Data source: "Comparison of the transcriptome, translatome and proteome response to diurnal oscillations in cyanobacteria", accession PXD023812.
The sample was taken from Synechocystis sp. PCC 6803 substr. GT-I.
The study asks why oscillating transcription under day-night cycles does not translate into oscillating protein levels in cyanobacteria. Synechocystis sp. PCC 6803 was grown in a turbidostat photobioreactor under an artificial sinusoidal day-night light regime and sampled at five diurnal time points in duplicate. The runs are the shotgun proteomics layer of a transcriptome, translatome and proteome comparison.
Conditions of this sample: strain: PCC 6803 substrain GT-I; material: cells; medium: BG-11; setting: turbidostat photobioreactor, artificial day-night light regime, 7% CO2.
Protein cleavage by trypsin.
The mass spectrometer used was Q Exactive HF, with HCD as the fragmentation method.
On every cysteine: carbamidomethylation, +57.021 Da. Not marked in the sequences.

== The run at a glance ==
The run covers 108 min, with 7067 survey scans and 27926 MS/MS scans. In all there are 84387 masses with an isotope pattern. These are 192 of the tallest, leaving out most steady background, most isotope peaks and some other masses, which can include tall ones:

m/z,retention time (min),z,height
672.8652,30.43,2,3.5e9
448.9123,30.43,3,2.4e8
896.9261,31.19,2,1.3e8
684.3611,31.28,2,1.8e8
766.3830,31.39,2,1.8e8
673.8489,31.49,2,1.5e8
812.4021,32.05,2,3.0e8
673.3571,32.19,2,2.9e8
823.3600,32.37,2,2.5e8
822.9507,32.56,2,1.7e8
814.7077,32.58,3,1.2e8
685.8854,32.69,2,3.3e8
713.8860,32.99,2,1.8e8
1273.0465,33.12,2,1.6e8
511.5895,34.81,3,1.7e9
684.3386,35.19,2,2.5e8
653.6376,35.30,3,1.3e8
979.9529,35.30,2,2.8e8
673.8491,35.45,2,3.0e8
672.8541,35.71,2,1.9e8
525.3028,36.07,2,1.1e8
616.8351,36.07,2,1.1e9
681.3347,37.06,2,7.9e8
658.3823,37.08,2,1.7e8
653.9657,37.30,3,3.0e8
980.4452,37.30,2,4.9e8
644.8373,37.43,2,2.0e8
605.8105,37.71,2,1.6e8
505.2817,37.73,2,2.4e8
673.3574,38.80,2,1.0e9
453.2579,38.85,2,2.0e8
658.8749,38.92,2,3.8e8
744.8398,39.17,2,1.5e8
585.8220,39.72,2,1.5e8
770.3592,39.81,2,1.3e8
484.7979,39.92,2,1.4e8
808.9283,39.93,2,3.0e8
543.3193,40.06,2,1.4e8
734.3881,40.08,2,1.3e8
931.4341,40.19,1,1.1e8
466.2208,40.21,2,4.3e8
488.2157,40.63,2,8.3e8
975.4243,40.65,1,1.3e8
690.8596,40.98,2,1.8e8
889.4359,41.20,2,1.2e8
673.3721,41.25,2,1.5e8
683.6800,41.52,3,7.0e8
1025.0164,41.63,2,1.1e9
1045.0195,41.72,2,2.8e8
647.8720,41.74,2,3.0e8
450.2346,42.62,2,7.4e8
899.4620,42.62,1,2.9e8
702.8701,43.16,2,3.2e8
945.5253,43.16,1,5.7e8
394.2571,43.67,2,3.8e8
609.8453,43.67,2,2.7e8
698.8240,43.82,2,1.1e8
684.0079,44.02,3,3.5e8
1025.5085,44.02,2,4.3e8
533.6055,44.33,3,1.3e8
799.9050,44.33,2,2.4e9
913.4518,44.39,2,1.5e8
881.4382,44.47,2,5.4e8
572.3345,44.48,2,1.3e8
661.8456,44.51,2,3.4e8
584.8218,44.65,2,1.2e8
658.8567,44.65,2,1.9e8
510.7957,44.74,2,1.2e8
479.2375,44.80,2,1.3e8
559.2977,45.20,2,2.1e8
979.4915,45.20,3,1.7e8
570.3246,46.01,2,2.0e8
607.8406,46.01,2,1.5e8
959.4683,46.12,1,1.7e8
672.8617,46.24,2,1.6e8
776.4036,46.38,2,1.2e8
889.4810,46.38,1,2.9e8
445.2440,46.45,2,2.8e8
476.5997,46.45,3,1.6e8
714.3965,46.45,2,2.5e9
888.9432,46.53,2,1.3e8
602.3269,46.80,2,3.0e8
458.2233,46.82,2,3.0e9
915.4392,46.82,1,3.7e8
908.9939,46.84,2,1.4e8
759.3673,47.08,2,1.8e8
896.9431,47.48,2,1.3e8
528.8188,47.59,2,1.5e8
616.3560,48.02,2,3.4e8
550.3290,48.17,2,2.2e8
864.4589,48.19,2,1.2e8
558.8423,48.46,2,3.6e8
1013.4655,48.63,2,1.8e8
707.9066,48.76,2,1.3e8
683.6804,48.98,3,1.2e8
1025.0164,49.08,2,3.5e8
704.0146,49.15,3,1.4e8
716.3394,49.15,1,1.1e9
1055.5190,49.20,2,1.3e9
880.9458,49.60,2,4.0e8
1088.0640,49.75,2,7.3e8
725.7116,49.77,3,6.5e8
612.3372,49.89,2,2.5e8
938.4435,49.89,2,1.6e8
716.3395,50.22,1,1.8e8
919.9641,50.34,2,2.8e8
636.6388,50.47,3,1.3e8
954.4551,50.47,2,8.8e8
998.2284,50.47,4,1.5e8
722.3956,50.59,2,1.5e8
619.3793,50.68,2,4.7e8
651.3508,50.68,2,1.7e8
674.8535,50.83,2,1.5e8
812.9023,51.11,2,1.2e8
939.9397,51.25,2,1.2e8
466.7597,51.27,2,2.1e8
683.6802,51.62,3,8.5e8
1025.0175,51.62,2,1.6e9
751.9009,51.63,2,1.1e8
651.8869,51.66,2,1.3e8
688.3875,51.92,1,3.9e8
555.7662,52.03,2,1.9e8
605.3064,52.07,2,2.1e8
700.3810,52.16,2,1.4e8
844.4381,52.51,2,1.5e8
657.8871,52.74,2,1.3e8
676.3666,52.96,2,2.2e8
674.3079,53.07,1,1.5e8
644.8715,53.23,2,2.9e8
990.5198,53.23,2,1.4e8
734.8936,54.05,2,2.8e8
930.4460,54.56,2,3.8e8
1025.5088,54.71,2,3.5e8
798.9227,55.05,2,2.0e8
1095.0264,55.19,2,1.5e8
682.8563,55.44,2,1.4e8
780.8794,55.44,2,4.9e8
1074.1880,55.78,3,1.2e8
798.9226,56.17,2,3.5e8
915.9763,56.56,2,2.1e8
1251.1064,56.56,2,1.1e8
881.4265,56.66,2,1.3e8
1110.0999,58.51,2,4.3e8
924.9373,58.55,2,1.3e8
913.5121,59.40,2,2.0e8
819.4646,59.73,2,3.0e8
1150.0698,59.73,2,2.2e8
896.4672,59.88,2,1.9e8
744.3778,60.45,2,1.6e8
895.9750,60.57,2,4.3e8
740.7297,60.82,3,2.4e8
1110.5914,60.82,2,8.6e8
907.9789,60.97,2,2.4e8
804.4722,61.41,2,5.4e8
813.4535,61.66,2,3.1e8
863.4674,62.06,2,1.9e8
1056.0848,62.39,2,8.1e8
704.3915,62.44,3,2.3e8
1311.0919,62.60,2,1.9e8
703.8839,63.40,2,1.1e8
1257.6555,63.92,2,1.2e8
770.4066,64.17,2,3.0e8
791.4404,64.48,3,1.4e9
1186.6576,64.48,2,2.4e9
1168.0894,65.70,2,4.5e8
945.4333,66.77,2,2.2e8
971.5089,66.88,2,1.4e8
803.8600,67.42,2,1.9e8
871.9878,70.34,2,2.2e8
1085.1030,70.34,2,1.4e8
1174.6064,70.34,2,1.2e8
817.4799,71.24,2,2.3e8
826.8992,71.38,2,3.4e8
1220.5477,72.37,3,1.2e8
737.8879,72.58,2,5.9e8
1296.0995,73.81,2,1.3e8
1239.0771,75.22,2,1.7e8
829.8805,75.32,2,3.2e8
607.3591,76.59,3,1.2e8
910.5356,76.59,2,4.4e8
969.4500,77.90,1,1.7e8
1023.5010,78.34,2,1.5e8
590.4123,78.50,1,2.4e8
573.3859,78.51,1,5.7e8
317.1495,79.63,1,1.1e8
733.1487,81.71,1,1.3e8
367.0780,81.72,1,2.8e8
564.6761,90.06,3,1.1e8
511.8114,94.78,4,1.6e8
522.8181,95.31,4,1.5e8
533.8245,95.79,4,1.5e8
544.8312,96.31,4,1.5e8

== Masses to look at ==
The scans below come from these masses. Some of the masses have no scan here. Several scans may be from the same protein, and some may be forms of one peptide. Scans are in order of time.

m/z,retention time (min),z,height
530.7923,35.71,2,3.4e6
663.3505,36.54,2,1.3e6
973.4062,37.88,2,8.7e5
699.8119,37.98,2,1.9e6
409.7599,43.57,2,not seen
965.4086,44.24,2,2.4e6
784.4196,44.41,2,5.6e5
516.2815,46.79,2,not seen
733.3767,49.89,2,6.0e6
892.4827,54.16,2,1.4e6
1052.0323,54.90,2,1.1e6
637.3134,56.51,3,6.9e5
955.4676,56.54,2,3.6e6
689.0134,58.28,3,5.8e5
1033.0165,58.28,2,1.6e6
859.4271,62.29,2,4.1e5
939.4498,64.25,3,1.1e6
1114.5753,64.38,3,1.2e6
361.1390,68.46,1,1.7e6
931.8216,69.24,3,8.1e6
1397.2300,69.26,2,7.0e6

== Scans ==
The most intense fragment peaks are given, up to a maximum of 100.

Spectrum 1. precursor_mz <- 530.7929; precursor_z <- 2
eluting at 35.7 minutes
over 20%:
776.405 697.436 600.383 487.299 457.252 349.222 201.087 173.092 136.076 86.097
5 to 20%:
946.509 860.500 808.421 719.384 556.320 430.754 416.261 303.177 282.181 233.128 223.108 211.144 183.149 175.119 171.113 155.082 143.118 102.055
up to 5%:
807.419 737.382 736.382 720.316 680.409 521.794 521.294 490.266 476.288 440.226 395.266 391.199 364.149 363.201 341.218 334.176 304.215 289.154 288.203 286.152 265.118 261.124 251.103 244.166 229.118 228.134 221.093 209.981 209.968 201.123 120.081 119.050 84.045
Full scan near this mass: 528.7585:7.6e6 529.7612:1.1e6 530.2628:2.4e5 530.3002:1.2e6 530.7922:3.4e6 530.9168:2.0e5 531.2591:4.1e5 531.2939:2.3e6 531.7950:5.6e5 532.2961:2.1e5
Rank 1: AEYPLAIQR (99%)
From: Hydrogenase subunit (hoxF, P74024)
Ions assigned:
84.045,immonium E-18
86.097,immonium L/I
102.055,immonium E
136.076,immonium Y
173.092,a2
175.119,y1
183.149,internal-PL-28
201.087,b2
211.144,internal-PL
233.128,internal-YP-28
261.124,internal-YP
282.181,internal-PLA
286.152,y2-17
303.177,y2
349.222,y6^2
364.149,b3
395.266,internal-PLAI
416.261,y3
430.754,y7^2
487.299,y4
600.383,y5
680.409,y6-17
697.436,y6
860.500,y7

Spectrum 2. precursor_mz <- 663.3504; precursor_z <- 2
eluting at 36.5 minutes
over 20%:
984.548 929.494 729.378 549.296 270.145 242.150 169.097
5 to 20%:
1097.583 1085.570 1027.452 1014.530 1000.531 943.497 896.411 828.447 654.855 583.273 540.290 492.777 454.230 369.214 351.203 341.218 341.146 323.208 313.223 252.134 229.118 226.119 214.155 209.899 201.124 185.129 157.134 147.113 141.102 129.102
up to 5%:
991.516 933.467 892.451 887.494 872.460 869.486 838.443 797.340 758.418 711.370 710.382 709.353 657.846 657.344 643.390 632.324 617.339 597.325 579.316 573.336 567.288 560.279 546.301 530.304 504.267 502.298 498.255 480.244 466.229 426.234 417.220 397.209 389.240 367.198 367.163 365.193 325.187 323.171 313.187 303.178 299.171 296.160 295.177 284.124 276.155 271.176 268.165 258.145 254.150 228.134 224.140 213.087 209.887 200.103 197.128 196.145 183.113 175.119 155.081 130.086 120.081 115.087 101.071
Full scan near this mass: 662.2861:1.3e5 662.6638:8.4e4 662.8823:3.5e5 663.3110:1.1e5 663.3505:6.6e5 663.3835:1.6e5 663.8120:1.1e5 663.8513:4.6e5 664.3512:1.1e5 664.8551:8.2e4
Rank 1: LDPATVPQDIEK (99%)
From: Transaldolase (tal, P72797)
Ions assigned:
101.071,immonium Q
129.102,y1-18
130.086,y1-17
147.113,y1
201.124,a2
229.118,b2
252.134,internal-PAT-18
258.145,y2-18
270.145,internal-PAT
276.155,y2
284.124,internal-DPA
325.187,internal-VPQ
341.146,internal-PQD
365.193,y6^2
369.214,a4
389.240,y3
397.209,b4
426.234,internal-TVPQ
454.230,internal-PQDI
480.244,b5-18
498.255,b5
504.267,y4
540.290,y10-18^2
549.296,y10^2
579.316,b6-18
583.273,internal-PQDIE
597.325,b6
632.324,y5
711.370,y6-18
729.378,y6
828.447,y7
929.494,y8
1000.531,y9
1097.583,y10

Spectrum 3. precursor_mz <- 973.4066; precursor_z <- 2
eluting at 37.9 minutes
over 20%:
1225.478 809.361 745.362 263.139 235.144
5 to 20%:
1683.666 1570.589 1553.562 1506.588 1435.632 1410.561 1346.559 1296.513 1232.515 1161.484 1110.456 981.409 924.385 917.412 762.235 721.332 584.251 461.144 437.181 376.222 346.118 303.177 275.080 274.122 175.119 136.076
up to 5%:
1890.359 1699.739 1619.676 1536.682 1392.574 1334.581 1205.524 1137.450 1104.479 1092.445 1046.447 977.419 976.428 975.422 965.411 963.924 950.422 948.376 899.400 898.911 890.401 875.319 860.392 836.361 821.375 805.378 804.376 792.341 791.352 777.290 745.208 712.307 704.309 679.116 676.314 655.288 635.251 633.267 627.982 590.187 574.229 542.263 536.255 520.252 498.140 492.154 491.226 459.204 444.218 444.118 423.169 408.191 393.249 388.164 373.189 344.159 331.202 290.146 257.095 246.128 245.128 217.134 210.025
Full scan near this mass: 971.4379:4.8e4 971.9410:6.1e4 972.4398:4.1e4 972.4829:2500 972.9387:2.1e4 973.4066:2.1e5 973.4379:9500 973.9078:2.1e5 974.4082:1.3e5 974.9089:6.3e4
Rank 1: YVICNADEGDPGAFM[Oxidation]DR (99%)
From: Hydrogenase subunit (hoxF, P74024)
Ions assigned:
136.076,immonium Y
175.119,y1
235.144,a2
245.128,b2-18
246.128,internal-IC-28
263.139,b2
274.122,internal-IC
275.080,internal-CN
290.146,y2
346.118,internal-CNA
373.189,internal-VIC
376.222,b3
388.164,internal-ICN
423.169,internal-GAFM[Oxidation]
437.181,y3
459.204,internal-ICNA
461.144,internal-CNAD
520.252,y4-64
536.255,b4
584.251,y4
633.267,b5-17
635.251,internal-PGAFM[Oxidation]D
655.288,y5
704.309,b6-17
712.307,y6
721.332,b6
745.362,y7-64
777.290,y14-17^2
791.352,y7-18
792.341,y7-17
809.361,y7
836.361,b7
860.392,y8-64
917.412,y9-64
924.385,y8
948.376,b8-17
965.411,b8
981.409,y9
1092.445,y10-18
1110.456,y10
1137.450,b10
1161.484,y11-64
1225.478,y11
1232.515,y12-64
1296.513,y12
1346.559,y13-64
1410.561,y13
1506.588,y14-64
1553.562,y14-17
1570.589,y14
1619.676,y15-64
1683.666,y15

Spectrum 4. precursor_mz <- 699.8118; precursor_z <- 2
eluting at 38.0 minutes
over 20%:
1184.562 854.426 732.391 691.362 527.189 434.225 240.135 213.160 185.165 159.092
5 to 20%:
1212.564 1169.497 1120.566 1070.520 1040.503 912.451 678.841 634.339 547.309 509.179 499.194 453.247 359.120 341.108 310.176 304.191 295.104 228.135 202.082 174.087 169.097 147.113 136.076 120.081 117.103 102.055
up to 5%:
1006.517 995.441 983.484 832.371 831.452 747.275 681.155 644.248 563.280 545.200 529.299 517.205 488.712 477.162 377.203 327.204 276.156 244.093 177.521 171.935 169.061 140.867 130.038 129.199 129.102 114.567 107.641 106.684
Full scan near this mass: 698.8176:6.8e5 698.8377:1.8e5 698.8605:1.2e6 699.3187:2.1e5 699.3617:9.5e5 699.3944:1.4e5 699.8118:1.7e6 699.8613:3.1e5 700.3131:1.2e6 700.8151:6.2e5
Rank 1: EGGDWYGSIGTEK (99%)
From: Hydrogenase subunit (hoxF, P74024)
Ions assigned:
102.055,a1
129.102,y1-18
136.076,immonium Y
147.113,y1
159.092,immonium W
169.061,b2-18
244.093,b3
276.156,y2
341.108,b4-18
359.120,b4
377.203,y3
434.225,y4
517.205,a5
527.189,b5-18
529.299,y5-18
545.200,b5
547.309,y5
634.339,y6
691.362,y7
747.275,b7-18
854.426,y8
1040.503,y9
1212.564,y11
Another precursor seems to contribute: LVNSADNLM[Oxidation]IYK, 2+, precursor 698.86. Ions: b2 213.160, y2 310.176, b3 327.204, y7 912.451, y8 983.484, y9 1070.520, y10 1184.562

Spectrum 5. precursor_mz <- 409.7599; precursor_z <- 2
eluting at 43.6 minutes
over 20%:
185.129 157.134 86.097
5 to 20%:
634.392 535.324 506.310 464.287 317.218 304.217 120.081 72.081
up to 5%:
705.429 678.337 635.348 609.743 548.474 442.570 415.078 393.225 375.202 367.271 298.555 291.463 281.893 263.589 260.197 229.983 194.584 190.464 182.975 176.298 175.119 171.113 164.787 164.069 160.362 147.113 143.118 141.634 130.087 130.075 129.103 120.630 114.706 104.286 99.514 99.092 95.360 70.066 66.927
Rank 1: LAVAFGLK (99%)
From: Transaldolase (tal, P72797)
Ions assigned:
72.081,immonium V
86.097,immonium L/I
120.081,immonium F
129.103,y1-18
130.087,y1-17
143.118,internal-AV-28
147.113,y1
157.134,a2
171.113,internal-AV
185.129,b2
260.197,y2
317.218,y3
375.202,internal-VAFG
464.287,y4
535.324,y5
634.392,y6
705.429,y7

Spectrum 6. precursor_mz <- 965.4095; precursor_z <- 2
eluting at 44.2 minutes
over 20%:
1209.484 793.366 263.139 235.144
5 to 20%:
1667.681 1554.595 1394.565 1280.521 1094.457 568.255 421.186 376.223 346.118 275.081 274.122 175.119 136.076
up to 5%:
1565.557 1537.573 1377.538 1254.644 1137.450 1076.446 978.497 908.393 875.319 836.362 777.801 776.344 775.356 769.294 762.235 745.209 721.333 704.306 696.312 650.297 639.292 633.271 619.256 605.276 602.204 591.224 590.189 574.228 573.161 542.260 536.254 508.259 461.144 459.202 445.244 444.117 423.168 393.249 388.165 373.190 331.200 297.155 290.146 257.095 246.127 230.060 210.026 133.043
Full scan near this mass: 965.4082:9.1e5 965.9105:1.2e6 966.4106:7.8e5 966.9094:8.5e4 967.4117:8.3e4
Compared with scan 3, this peptide measures about 15.99 Da lighter. Recurring here: that scan's b2, b3, b4, b6, b7, b10, y1 and y2. Moved by the same mass: scan 3's y3 to 421.186, y4 to 568.255, y5 to 639.292, y6 to 696.312, y7 to 793.366.
Rank 1: YVICNADEGDPGAFMDR (99%)
From: Hydrogenase subunit (hoxF, P74024)
Ions assigned:
133.043,immonium C(cam)
136.076,immonium Y
175.119,y1
235.144,a2
246.127,internal-IC-28
263.139,b2
274.122,internal-IC
275.081,internal-CN
290.146,y2
346.118,internal-CNA
373.190,internal-VIC
376.223,b3
388.165,internal-ICN
421.186,y3
459.202,internal-ICNA
461.144,internal-CNAD
508.259,a4
536.254,b4
568.255,y4
619.256,internal-PGAFMD
633.271,b5-17
639.292,y5
650.297,b5
696.312,y6
704.306,b6-17
721.333,b6
769.294,y14-17^2
775.356,y7-18
776.344,y7-17
777.801,y14^2
793.366,y7
836.362,b7
908.393,y8
1076.446,y10-18
1094.457,y10
1137.450,b10
1209.484,y11
1280.521,y12
1377.538,y13-17
1394.565,y13
1537.573,y14-17
1554.595,y14
1667.681,y15

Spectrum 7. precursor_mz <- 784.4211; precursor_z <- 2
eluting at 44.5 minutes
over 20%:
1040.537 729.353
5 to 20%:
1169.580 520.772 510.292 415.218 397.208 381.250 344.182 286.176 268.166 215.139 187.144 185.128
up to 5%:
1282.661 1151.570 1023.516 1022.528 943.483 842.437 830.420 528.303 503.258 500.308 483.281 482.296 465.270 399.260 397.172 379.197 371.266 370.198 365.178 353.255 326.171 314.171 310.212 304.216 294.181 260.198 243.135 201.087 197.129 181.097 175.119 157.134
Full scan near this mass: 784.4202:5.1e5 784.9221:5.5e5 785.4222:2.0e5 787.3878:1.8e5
Rank 1: ALTLEPTLPEAQER (99%)
From: Sll1628 protein (sll1628, P73719)
Ions assigned:
157.134,a2
175.119,y1
185.128,b2
187.144,internal-LT-28
197.129,internal-LT-18
201.087,internal-EA
215.139,internal-LT
243.135,internal-LE
268.166,b3-18
286.176,b3
326.171,internal-TLE-18
344.182,internal-TLE
371.266,a4
381.250,b4-18
399.260,b4
500.308,a5
503.258,y4
510.292,b5-18
520.772,y9^2
528.303,b5
729.353,y6
842.437,y7
943.483,y8
1022.528,y9-18
1023.516,y9-17
1040.537,y9
1151.570,y10-18
1169.580,y10
1282.661,y11

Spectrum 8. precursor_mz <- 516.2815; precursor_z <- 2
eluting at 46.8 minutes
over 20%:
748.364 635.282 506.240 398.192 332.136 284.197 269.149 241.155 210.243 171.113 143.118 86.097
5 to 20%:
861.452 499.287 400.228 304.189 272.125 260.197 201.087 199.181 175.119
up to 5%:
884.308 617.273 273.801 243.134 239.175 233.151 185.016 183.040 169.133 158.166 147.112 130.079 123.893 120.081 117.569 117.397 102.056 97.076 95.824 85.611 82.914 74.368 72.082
Rank 1: GLLLEAMER (99%)
From: Sll1628 protein (sll1628, P73719)
Ions assigned:
86.097,immonium L/I
102.056,immonium E
143.118,a2
171.113,b2
175.119,y1
201.087,internal-EA
243.134,internal-LE
284.197,b3
506.240,y4
617.273,y5-18
635.282,y5
748.364,y6
861.452,y7

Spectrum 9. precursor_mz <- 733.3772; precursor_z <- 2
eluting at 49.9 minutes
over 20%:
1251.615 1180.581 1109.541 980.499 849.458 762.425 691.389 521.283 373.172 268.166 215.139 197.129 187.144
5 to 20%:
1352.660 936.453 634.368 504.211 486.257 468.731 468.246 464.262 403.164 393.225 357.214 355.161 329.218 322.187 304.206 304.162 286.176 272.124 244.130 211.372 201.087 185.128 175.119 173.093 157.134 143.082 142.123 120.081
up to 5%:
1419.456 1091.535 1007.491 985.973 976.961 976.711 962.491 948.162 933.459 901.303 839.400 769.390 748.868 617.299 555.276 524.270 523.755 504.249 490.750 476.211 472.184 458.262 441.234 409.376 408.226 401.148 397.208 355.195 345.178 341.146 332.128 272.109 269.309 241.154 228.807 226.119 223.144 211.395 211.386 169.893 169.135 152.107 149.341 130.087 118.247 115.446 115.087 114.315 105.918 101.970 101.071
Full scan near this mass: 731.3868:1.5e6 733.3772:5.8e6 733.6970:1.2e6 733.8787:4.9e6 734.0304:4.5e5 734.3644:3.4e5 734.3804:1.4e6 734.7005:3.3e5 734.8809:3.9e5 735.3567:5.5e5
Rank 1: ITAAEMSAGLGAAFR (99%)
From: Transaldolase (tal, P72797)
Ions assigned:
115.087,internal-AA-28
120.081,immonium F
143.082,internal-AA
173.093,internal-TA
175.119,y1
187.144,a2
197.129,b2-18
201.087,internal-AE
215.139,b2
226.119,internal-TAA-18
244.130,internal-TAA
268.166,b3-18
272.124,internal-AAE
286.176,b3
322.187,y2
329.218,a4
332.128,internal-AEM
357.214,b4
373.172,internal-TAAE
393.225,y3
403.164,internal-AAEM
458.262,a5
464.262,y4
468.246,b5-18
486.257,b5
490.750,y10^2
521.283,y5
555.276,y11^2
617.299,b6
634.368,y6
691.389,y7
762.425,y8
849.458,y9
962.491,y10-18
980.499,y10
1091.535,y11-18
1109.541,y11
1180.581,y12
1251.615,y13
1352.660,y14

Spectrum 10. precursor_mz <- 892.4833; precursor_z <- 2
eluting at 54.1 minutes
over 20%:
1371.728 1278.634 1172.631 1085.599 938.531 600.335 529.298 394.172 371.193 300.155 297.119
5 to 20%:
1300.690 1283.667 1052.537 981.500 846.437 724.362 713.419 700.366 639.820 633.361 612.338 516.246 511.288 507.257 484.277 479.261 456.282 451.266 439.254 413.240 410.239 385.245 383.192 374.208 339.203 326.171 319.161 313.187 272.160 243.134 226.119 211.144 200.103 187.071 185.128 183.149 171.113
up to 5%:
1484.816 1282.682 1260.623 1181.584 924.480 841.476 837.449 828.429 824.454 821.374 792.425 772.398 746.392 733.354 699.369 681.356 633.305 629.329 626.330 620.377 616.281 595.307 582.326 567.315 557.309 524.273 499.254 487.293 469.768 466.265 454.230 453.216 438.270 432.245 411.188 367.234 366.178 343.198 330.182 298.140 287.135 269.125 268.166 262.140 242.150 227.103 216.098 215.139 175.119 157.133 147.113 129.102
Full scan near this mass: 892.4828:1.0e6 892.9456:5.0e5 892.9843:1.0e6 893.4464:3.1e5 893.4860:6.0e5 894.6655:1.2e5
Rank 1: LGELAQSFPQIAPIGDK (99%)
From: Sll1628 protein (sll1628, P73719)
Ions assigned:
129.102,y1-18
147.113,y1
157.133,internal-LA-28
171.113,b2
183.149,internal-PI-28
185.128,internal-LA
187.071,internal-GE
200.103,internal-AQ
211.144,internal-PI
215.139,internal-EL-28
216.098,internal-QS
226.119,internal-PQ
242.150,internal-QI
243.134,internal-EL
262.140,y2
268.166,internal-PIG
269.125,internal-AQS-18
272.160,a3
287.135,internal-AQS
300.155,b3
313.187,internal-LAQ
319.161,y3
339.203,internal-PQI
371.193,internal-GELA
383.192,internal-PIGD
385.245,a4
410.239,internal-PQIA
413.240,b4
432.245,y4
456.282,a5
466.265,b5-18
469.768,y9^2
484.277,b5
511.288,y5-18
529.298,y5
582.326,y6-18
595.307,b6-17
600.335,y6
612.338,b6
620.377,internal-PQIAPI
681.356,b7-18
699.369,b7
713.419,y7
824.454,y8-17
828.429,b8-18
841.476,y8
846.437,b8
938.531,y9
1085.599,y10
1172.631,y11
1282.682,y12-18
1283.667,y12-17
1300.690,y12
1371.728,y13
1484.816,y14

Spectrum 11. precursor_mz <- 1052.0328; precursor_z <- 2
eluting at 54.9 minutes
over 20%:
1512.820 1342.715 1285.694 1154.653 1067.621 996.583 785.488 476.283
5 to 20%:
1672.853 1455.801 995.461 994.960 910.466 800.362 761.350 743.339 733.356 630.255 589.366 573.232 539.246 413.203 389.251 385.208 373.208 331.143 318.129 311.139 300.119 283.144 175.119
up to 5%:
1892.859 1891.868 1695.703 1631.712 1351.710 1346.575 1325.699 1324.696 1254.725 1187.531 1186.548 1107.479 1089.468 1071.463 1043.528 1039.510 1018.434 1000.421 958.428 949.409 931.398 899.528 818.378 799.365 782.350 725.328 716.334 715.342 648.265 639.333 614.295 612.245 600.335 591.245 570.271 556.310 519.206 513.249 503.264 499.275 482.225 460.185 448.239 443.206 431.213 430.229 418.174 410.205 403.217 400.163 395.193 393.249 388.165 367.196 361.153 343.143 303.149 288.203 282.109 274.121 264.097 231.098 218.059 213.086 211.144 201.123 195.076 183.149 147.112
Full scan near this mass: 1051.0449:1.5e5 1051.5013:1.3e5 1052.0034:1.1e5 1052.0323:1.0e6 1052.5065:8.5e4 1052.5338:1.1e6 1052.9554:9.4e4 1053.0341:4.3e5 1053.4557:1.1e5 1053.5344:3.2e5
Rank 1: ETSLCGLGMSAPNPVISTLR (99%)
From: Hydrogenase subunit (hoxF, P74024)
Ions assigned:
175.119,y1
201.123,internal-SL
213.086,b2-18
218.059,internal-CG
231.098,b2
274.121,internal-LC
288.203,y2
300.119,b3-18
318.129,b3
331.143,internal-LCG
343.143,internal-SLC-18
361.153,internal-SLC
388.165,internal-CGLG
389.251,y3
403.217,a4
413.203,b4-18
418.174,internal-SLCG
431.213,b4
476.283,y4
573.232,b5-18
589.366,y5
591.245,b5
630.255,b6-18
648.265,b6
733.356,a7
743.339,b7-18
761.350,b7
785.488,y7
800.362,b8-18
818.378,b8
899.528,y8
931.398,b9-18
949.409,b9
996.583,y9
1018.434,b10-18
1043.528,precursor-17^2
1067.621,y10
1089.468,b11-18
1107.479,b11
1154.653,y11
1285.694,y12
1324.696,y13-18
1325.699,y13-17
1342.715,y13
1455.801,y14
1512.820,y15
1672.853,y16
Another precursor seems to contribute: YFVSDFCM[Oxidation]EPQEYFVK, 2+, precursor 1052.96. Ions: y1 147.112, b2 311.139, y3 393.249, b3 410.205, y4 556.310, y7 910.466, y8 1039.510, y9 1186.548, y10 1346.575, y13 1695.703

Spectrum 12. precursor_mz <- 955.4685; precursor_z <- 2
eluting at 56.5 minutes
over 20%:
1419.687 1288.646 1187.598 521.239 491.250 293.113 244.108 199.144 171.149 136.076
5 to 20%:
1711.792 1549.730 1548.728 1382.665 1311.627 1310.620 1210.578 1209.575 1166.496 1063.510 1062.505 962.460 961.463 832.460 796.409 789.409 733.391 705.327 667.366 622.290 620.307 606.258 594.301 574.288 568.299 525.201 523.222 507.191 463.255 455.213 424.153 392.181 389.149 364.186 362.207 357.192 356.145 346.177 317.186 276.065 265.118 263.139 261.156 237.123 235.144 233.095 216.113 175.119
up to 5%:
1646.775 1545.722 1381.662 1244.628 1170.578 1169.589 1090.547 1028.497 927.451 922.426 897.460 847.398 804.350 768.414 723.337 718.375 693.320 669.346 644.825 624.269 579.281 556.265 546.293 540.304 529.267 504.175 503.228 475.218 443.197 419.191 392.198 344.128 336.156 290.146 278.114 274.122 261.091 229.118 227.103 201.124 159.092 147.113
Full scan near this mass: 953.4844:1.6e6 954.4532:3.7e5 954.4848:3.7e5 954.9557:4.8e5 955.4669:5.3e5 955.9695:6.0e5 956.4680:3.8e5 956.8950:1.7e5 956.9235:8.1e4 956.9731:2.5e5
Rank 1: VVYEMTPEEVIVEMNK (99%)
From: Hydrogenase subunit (hoxF, P74024)
Ions assigned:
136.076,immonium Y
147.113,y1
171.149,a2
199.144,b2
201.124,internal-EV-28
227.103,internal-PE
229.118,internal-EV
233.095,internal-MT
261.091,internal-EM
261.156,y2
265.118,internal-YE-28
293.113,internal-YE
356.145,internal-PEE
362.207,b3
392.181,internal-VYE
392.198,y3
424.153,internal-YEM
455.213,internal-PEEV
463.255,a4
491.250,b4
503.228,y4-18
521.239,y4
523.222,internal-VYEM
525.201,internal-YEMT
568.299,internal-PEEVI
594.301,y10^2
620.307,y5
622.290,b5
644.825,y11^2
667.366,internal-PEEVIV
705.327,b6-18
723.337,b6
733.391,y6
832.460,y7
847.398,y14-18^2
1090.547,y9
1169.589,y10-18
1170.578,y10-17
1187.598,y10
1288.646,y11
1419.687,y12
1548.728,y13
1549.730,y13+i
1711.792,y14
Another precursor seems to contribute: YVTYATFTGDASVLEDR, 2+, precursor 954.45. Ions: y1 175.119, b2 263.139, y2 290.146, b3 364.186, y3 419.191, y6 718.375, y7 789.409, y9 961.463, y10 1062.505, y11 1209.575, y12 1310.620, y13 1381.662

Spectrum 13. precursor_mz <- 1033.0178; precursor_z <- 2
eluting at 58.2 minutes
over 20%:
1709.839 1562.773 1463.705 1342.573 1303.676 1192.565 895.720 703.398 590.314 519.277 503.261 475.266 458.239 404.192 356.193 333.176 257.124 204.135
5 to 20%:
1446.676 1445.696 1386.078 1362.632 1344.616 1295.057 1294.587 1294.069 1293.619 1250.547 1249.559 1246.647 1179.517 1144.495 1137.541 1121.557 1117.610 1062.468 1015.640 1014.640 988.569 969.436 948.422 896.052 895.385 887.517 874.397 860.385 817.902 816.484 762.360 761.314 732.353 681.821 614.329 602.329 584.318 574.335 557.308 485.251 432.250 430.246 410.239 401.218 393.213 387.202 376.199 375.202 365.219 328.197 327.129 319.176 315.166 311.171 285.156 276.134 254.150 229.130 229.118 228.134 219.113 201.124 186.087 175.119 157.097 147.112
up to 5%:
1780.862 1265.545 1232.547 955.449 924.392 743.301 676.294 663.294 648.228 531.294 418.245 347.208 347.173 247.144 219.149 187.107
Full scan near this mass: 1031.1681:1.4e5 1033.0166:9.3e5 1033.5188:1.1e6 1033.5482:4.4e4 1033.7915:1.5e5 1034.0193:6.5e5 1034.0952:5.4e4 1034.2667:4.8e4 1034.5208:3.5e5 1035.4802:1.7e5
Rank 1: VGAGAFVCGEETALIASVEGK (99%)
From: Hydrogenase subunit (hoxF, P74024)
Ions assigned:
147.112,y1
157.097,b2
186.087,internal-GAG
187.107,y2-17
201.124,internal-VE-28
204.135,y2
219.113,internal-AF
219.149,internal-FV-28
228.134,b3
229.118,internal-VE
247.144,internal-FV
257.124,internal-GAGA
276.134,internal-GAF
285.156,b4
315.166,y3-18
328.197,a5
333.176,y3
347.173,internal-AGAF
356.193,b5
375.202,internal-GAFV
432.250,y4
475.266,a6
485.251,b6-18
503.261,b6
519.277,y5
574.335,a7
584.318,b7-18
590.314,y6
602.329,b7
703.398,y7
732.353,y14^2
762.360,b8
816.484,y8
887.517,y9
948.422,b10
988.569,y10
1117.610,y11
1246.647,y12
1249.559,b13
1303.676,y13
1344.616,b14-18
1362.632,b14
1445.696,y14-18
1446.676,y14-17
1463.705,y14
1562.773,y15
1709.839,y16
1780.862,y17

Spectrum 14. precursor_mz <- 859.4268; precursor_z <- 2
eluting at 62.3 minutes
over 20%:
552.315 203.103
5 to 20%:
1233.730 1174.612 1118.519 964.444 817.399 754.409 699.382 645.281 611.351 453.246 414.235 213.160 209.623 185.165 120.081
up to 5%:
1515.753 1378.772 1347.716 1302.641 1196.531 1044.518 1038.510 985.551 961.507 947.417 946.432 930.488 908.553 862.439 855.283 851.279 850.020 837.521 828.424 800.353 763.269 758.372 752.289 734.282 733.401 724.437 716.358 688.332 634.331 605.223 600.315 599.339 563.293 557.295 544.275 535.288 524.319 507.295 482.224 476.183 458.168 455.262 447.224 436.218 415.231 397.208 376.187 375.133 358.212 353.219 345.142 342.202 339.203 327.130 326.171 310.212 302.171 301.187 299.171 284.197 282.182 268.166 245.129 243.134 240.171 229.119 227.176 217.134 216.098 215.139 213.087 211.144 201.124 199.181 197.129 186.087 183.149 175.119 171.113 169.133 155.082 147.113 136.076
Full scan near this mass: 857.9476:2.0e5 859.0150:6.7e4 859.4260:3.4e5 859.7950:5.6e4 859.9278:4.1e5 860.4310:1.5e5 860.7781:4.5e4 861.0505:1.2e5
Rank 1: LVETNMEFPGLANVPS (99%)
From: Small ribosomal subunit protein uS4 (rpsD, P48939)
Ions assigned:
120.081,immonium F
185.165,a2
203.103,y2
213.160,b2
268.166,internal-PGL
299.171,internal-LAN
302.171,y3
327.130,internal-ETN-18
339.203,internal-PGLA
342.202,b3
345.142,internal-ETN
375.133,internal-NME
415.231,internal-FPGL
453.246,internal-PGLAN
476.183,internal-ETNM
552.315,internal-PGLANV
557.295,b5
688.332,b6
754.409,y8
800.353,b7-17
946.432,b8-18
947.417,b8-17
964.444,b8
1118.519,b10
1302.641,b12
1515.753,b14

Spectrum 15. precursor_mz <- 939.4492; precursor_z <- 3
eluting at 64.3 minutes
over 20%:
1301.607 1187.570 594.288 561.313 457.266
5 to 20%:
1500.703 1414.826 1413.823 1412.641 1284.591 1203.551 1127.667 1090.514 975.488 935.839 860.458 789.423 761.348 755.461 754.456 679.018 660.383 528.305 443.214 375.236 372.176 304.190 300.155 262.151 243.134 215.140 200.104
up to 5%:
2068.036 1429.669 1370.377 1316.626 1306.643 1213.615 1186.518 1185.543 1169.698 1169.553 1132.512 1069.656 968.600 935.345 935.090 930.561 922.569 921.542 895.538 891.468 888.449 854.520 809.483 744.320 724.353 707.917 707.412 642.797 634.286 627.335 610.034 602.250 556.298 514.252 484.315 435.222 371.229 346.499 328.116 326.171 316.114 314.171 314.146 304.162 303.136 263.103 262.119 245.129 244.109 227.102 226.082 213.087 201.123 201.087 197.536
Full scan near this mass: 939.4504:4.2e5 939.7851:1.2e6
Rank 1: LEEALANFDEALAQNPDDAEVWLSR (99%)
From: Sll1628 protein (sll1628, P73719)
Ions assigned:
200.104,internal-AQ
201.087,internal-EA
201.123,internal-LS
213.087,internal-PD
215.140,a2
243.134,b2
262.119,internal-NF
262.151,y2
263.103,internal-FD
300.155,internal-AEV
314.146,internal-AQN
314.171,internal-EAL
316.114,internal-DEA
328.116,internal-PDD
372.176,b3
375.236,y3
443.214,b4
528.305,a5
556.298,b5
561.313,y4
594.288,y10^2
627.335,b6
642.797,y11-17^2
660.383,y5
724.353,b7-17
789.423,y6
860.458,y7
888.449,b8
975.488,y8
1090.514,y9
1132.512,b10
1169.553,y10-18
1185.543,b11-18
1186.518,b11-17
1187.570,y10
1203.551,b11
1284.591,y11-17
1301.607,y11
1316.626,b12
1412.641,y12-17
1429.669,y12
1500.703,y13

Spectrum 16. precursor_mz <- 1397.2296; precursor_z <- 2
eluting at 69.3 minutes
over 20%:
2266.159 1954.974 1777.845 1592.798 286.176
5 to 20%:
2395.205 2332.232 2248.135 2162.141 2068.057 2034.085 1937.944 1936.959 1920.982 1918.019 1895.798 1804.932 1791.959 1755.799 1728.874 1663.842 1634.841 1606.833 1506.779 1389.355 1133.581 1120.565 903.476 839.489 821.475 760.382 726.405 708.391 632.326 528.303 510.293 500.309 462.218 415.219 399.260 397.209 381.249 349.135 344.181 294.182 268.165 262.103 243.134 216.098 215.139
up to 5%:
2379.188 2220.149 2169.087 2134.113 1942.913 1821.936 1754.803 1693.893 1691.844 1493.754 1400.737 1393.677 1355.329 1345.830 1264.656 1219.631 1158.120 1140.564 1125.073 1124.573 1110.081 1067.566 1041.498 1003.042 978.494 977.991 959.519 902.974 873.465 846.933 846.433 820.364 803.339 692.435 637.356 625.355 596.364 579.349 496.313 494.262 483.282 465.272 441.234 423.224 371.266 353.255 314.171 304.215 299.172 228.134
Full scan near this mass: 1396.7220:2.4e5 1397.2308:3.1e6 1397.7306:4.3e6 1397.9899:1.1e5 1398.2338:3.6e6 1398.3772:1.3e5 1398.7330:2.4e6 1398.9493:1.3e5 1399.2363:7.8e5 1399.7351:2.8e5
Compared with scan 7, the neutral mass is about 1225.62 Da heavier. The peaks in common include scan 7's b3, b4 and b5. Shifted by that mass: scan 7's y1 to 1400.737 (y12 here), y4 to 1728.874 (y15 here), y6 to 1954.974 (y17 here), y7 to 2068.057 (y18 here), y8 to 2169.087 (y19 here).
Rank 1: ALTLEPTLPEAQERLEELQGLLSQD (99%)
From: Sll1628 protein (sll1628, P73719)
Ions assigned:
215.139,internal-LT
216.098,internal-SQ
243.134,internal-LE
262.103,y2
268.165,b3-18
286.176,b3
299.172,internal-LQG
344.181,internal-TLE
349.135,y3
371.266,a4
381.249,b4-18
399.260,b4
441.234,internal-TLEP
462.218,y4
500.309,a5
510.293,b5-18
528.303,b5
625.355,b6
632.326,y6
708.391,b7-18
726.405,b7
760.382,y7
821.475,b8-18
839.489,b8
873.465,y8
977.991,y17^2
978.494,y17^2+i
1110.081,b20^2
1124.573,y20-18^2
1125.073,y20-17^2
1133.581,y20^2
1158.120,b21-17^2
1400.737,y12
1728.874,y15
1791.959,b16
1920.982,b17
1936.959,y17-18
1937.944,y17-17
1954.974,y17
2034.085,b18
2068.057,y18
2162.141,b19
2169.087,y19
2248.135,y20-18
2266.159,y20
2332.232,b21
2395.205,y21

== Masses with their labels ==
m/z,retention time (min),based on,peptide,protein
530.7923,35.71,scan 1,AEYPLAIQR,hoxF
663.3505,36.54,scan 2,LDPATVPQDIEK,tal
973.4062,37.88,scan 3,YVICNADEGDPGAFM[Oxidation]DR,hoxF
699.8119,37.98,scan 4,EGGDWYGSIGTEK,hoxF
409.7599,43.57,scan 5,LAVAFGLK,tal
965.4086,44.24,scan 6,YVICNADEGDPGAFMDR,hoxF
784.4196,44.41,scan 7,ALTLEPTLPEAQER,Sll1628 protein (P73719)
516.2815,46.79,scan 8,GLLLEAMER,Sll1628 protein (P73719)
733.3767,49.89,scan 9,ITAAEMSAGLGAAFR,tal
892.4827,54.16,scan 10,LGELAQSFPQIAPIGDK,Sll1628 protein (P73719)
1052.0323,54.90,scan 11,ETSLCGLGMSAPNPVISTLR,hoxF
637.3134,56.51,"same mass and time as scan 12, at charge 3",VVYEMTPEEVIVEMNK,hoxF
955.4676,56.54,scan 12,VVYEMTPEEVIVEMNK,hoxF
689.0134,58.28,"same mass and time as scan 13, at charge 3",VGAGAFVCGEETALIASVEGK,hoxF
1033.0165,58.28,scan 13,VGAGAFVCGEETALIASVEGK,hoxF
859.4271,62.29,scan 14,LVETNMEFPGLANVPS,rpsD
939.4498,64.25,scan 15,LEEALANFDEALAQNPDDAEVWLSR,Sll1628 protein (P73719)
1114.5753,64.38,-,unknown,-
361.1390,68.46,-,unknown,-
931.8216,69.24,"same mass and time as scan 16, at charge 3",ALTLEPTLPEAQERLEELQGLLSQD,Sll1628 protein (P73719)
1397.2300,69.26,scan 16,ALTLEPTLPEAQERLEELQGLLSQD,Sll1628 protein (P73719)

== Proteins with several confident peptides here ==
- Scans 1, 3, 4, 6, 11, 12 and 13: 6 peptides of Hydrogenase subunit (hoxF, P74024). These scans cover residues 151-166, 195-211, 243-251, 282-302, 340-352 and 502-521 of its 533 residues.
- Scans 2, 5 and 9: 3 peptides of Transaldolase (tal, P72797). These scans cover residues 81-88, 266-277 and 372-386 of its 391 residues.
- Scans 7, 8, 10, 15 and 16: 5 peptides of Sll1628 protein (sll1628, P73719). These scans cover residues 105-121, 316-349 and 360-384 of its 384 residues.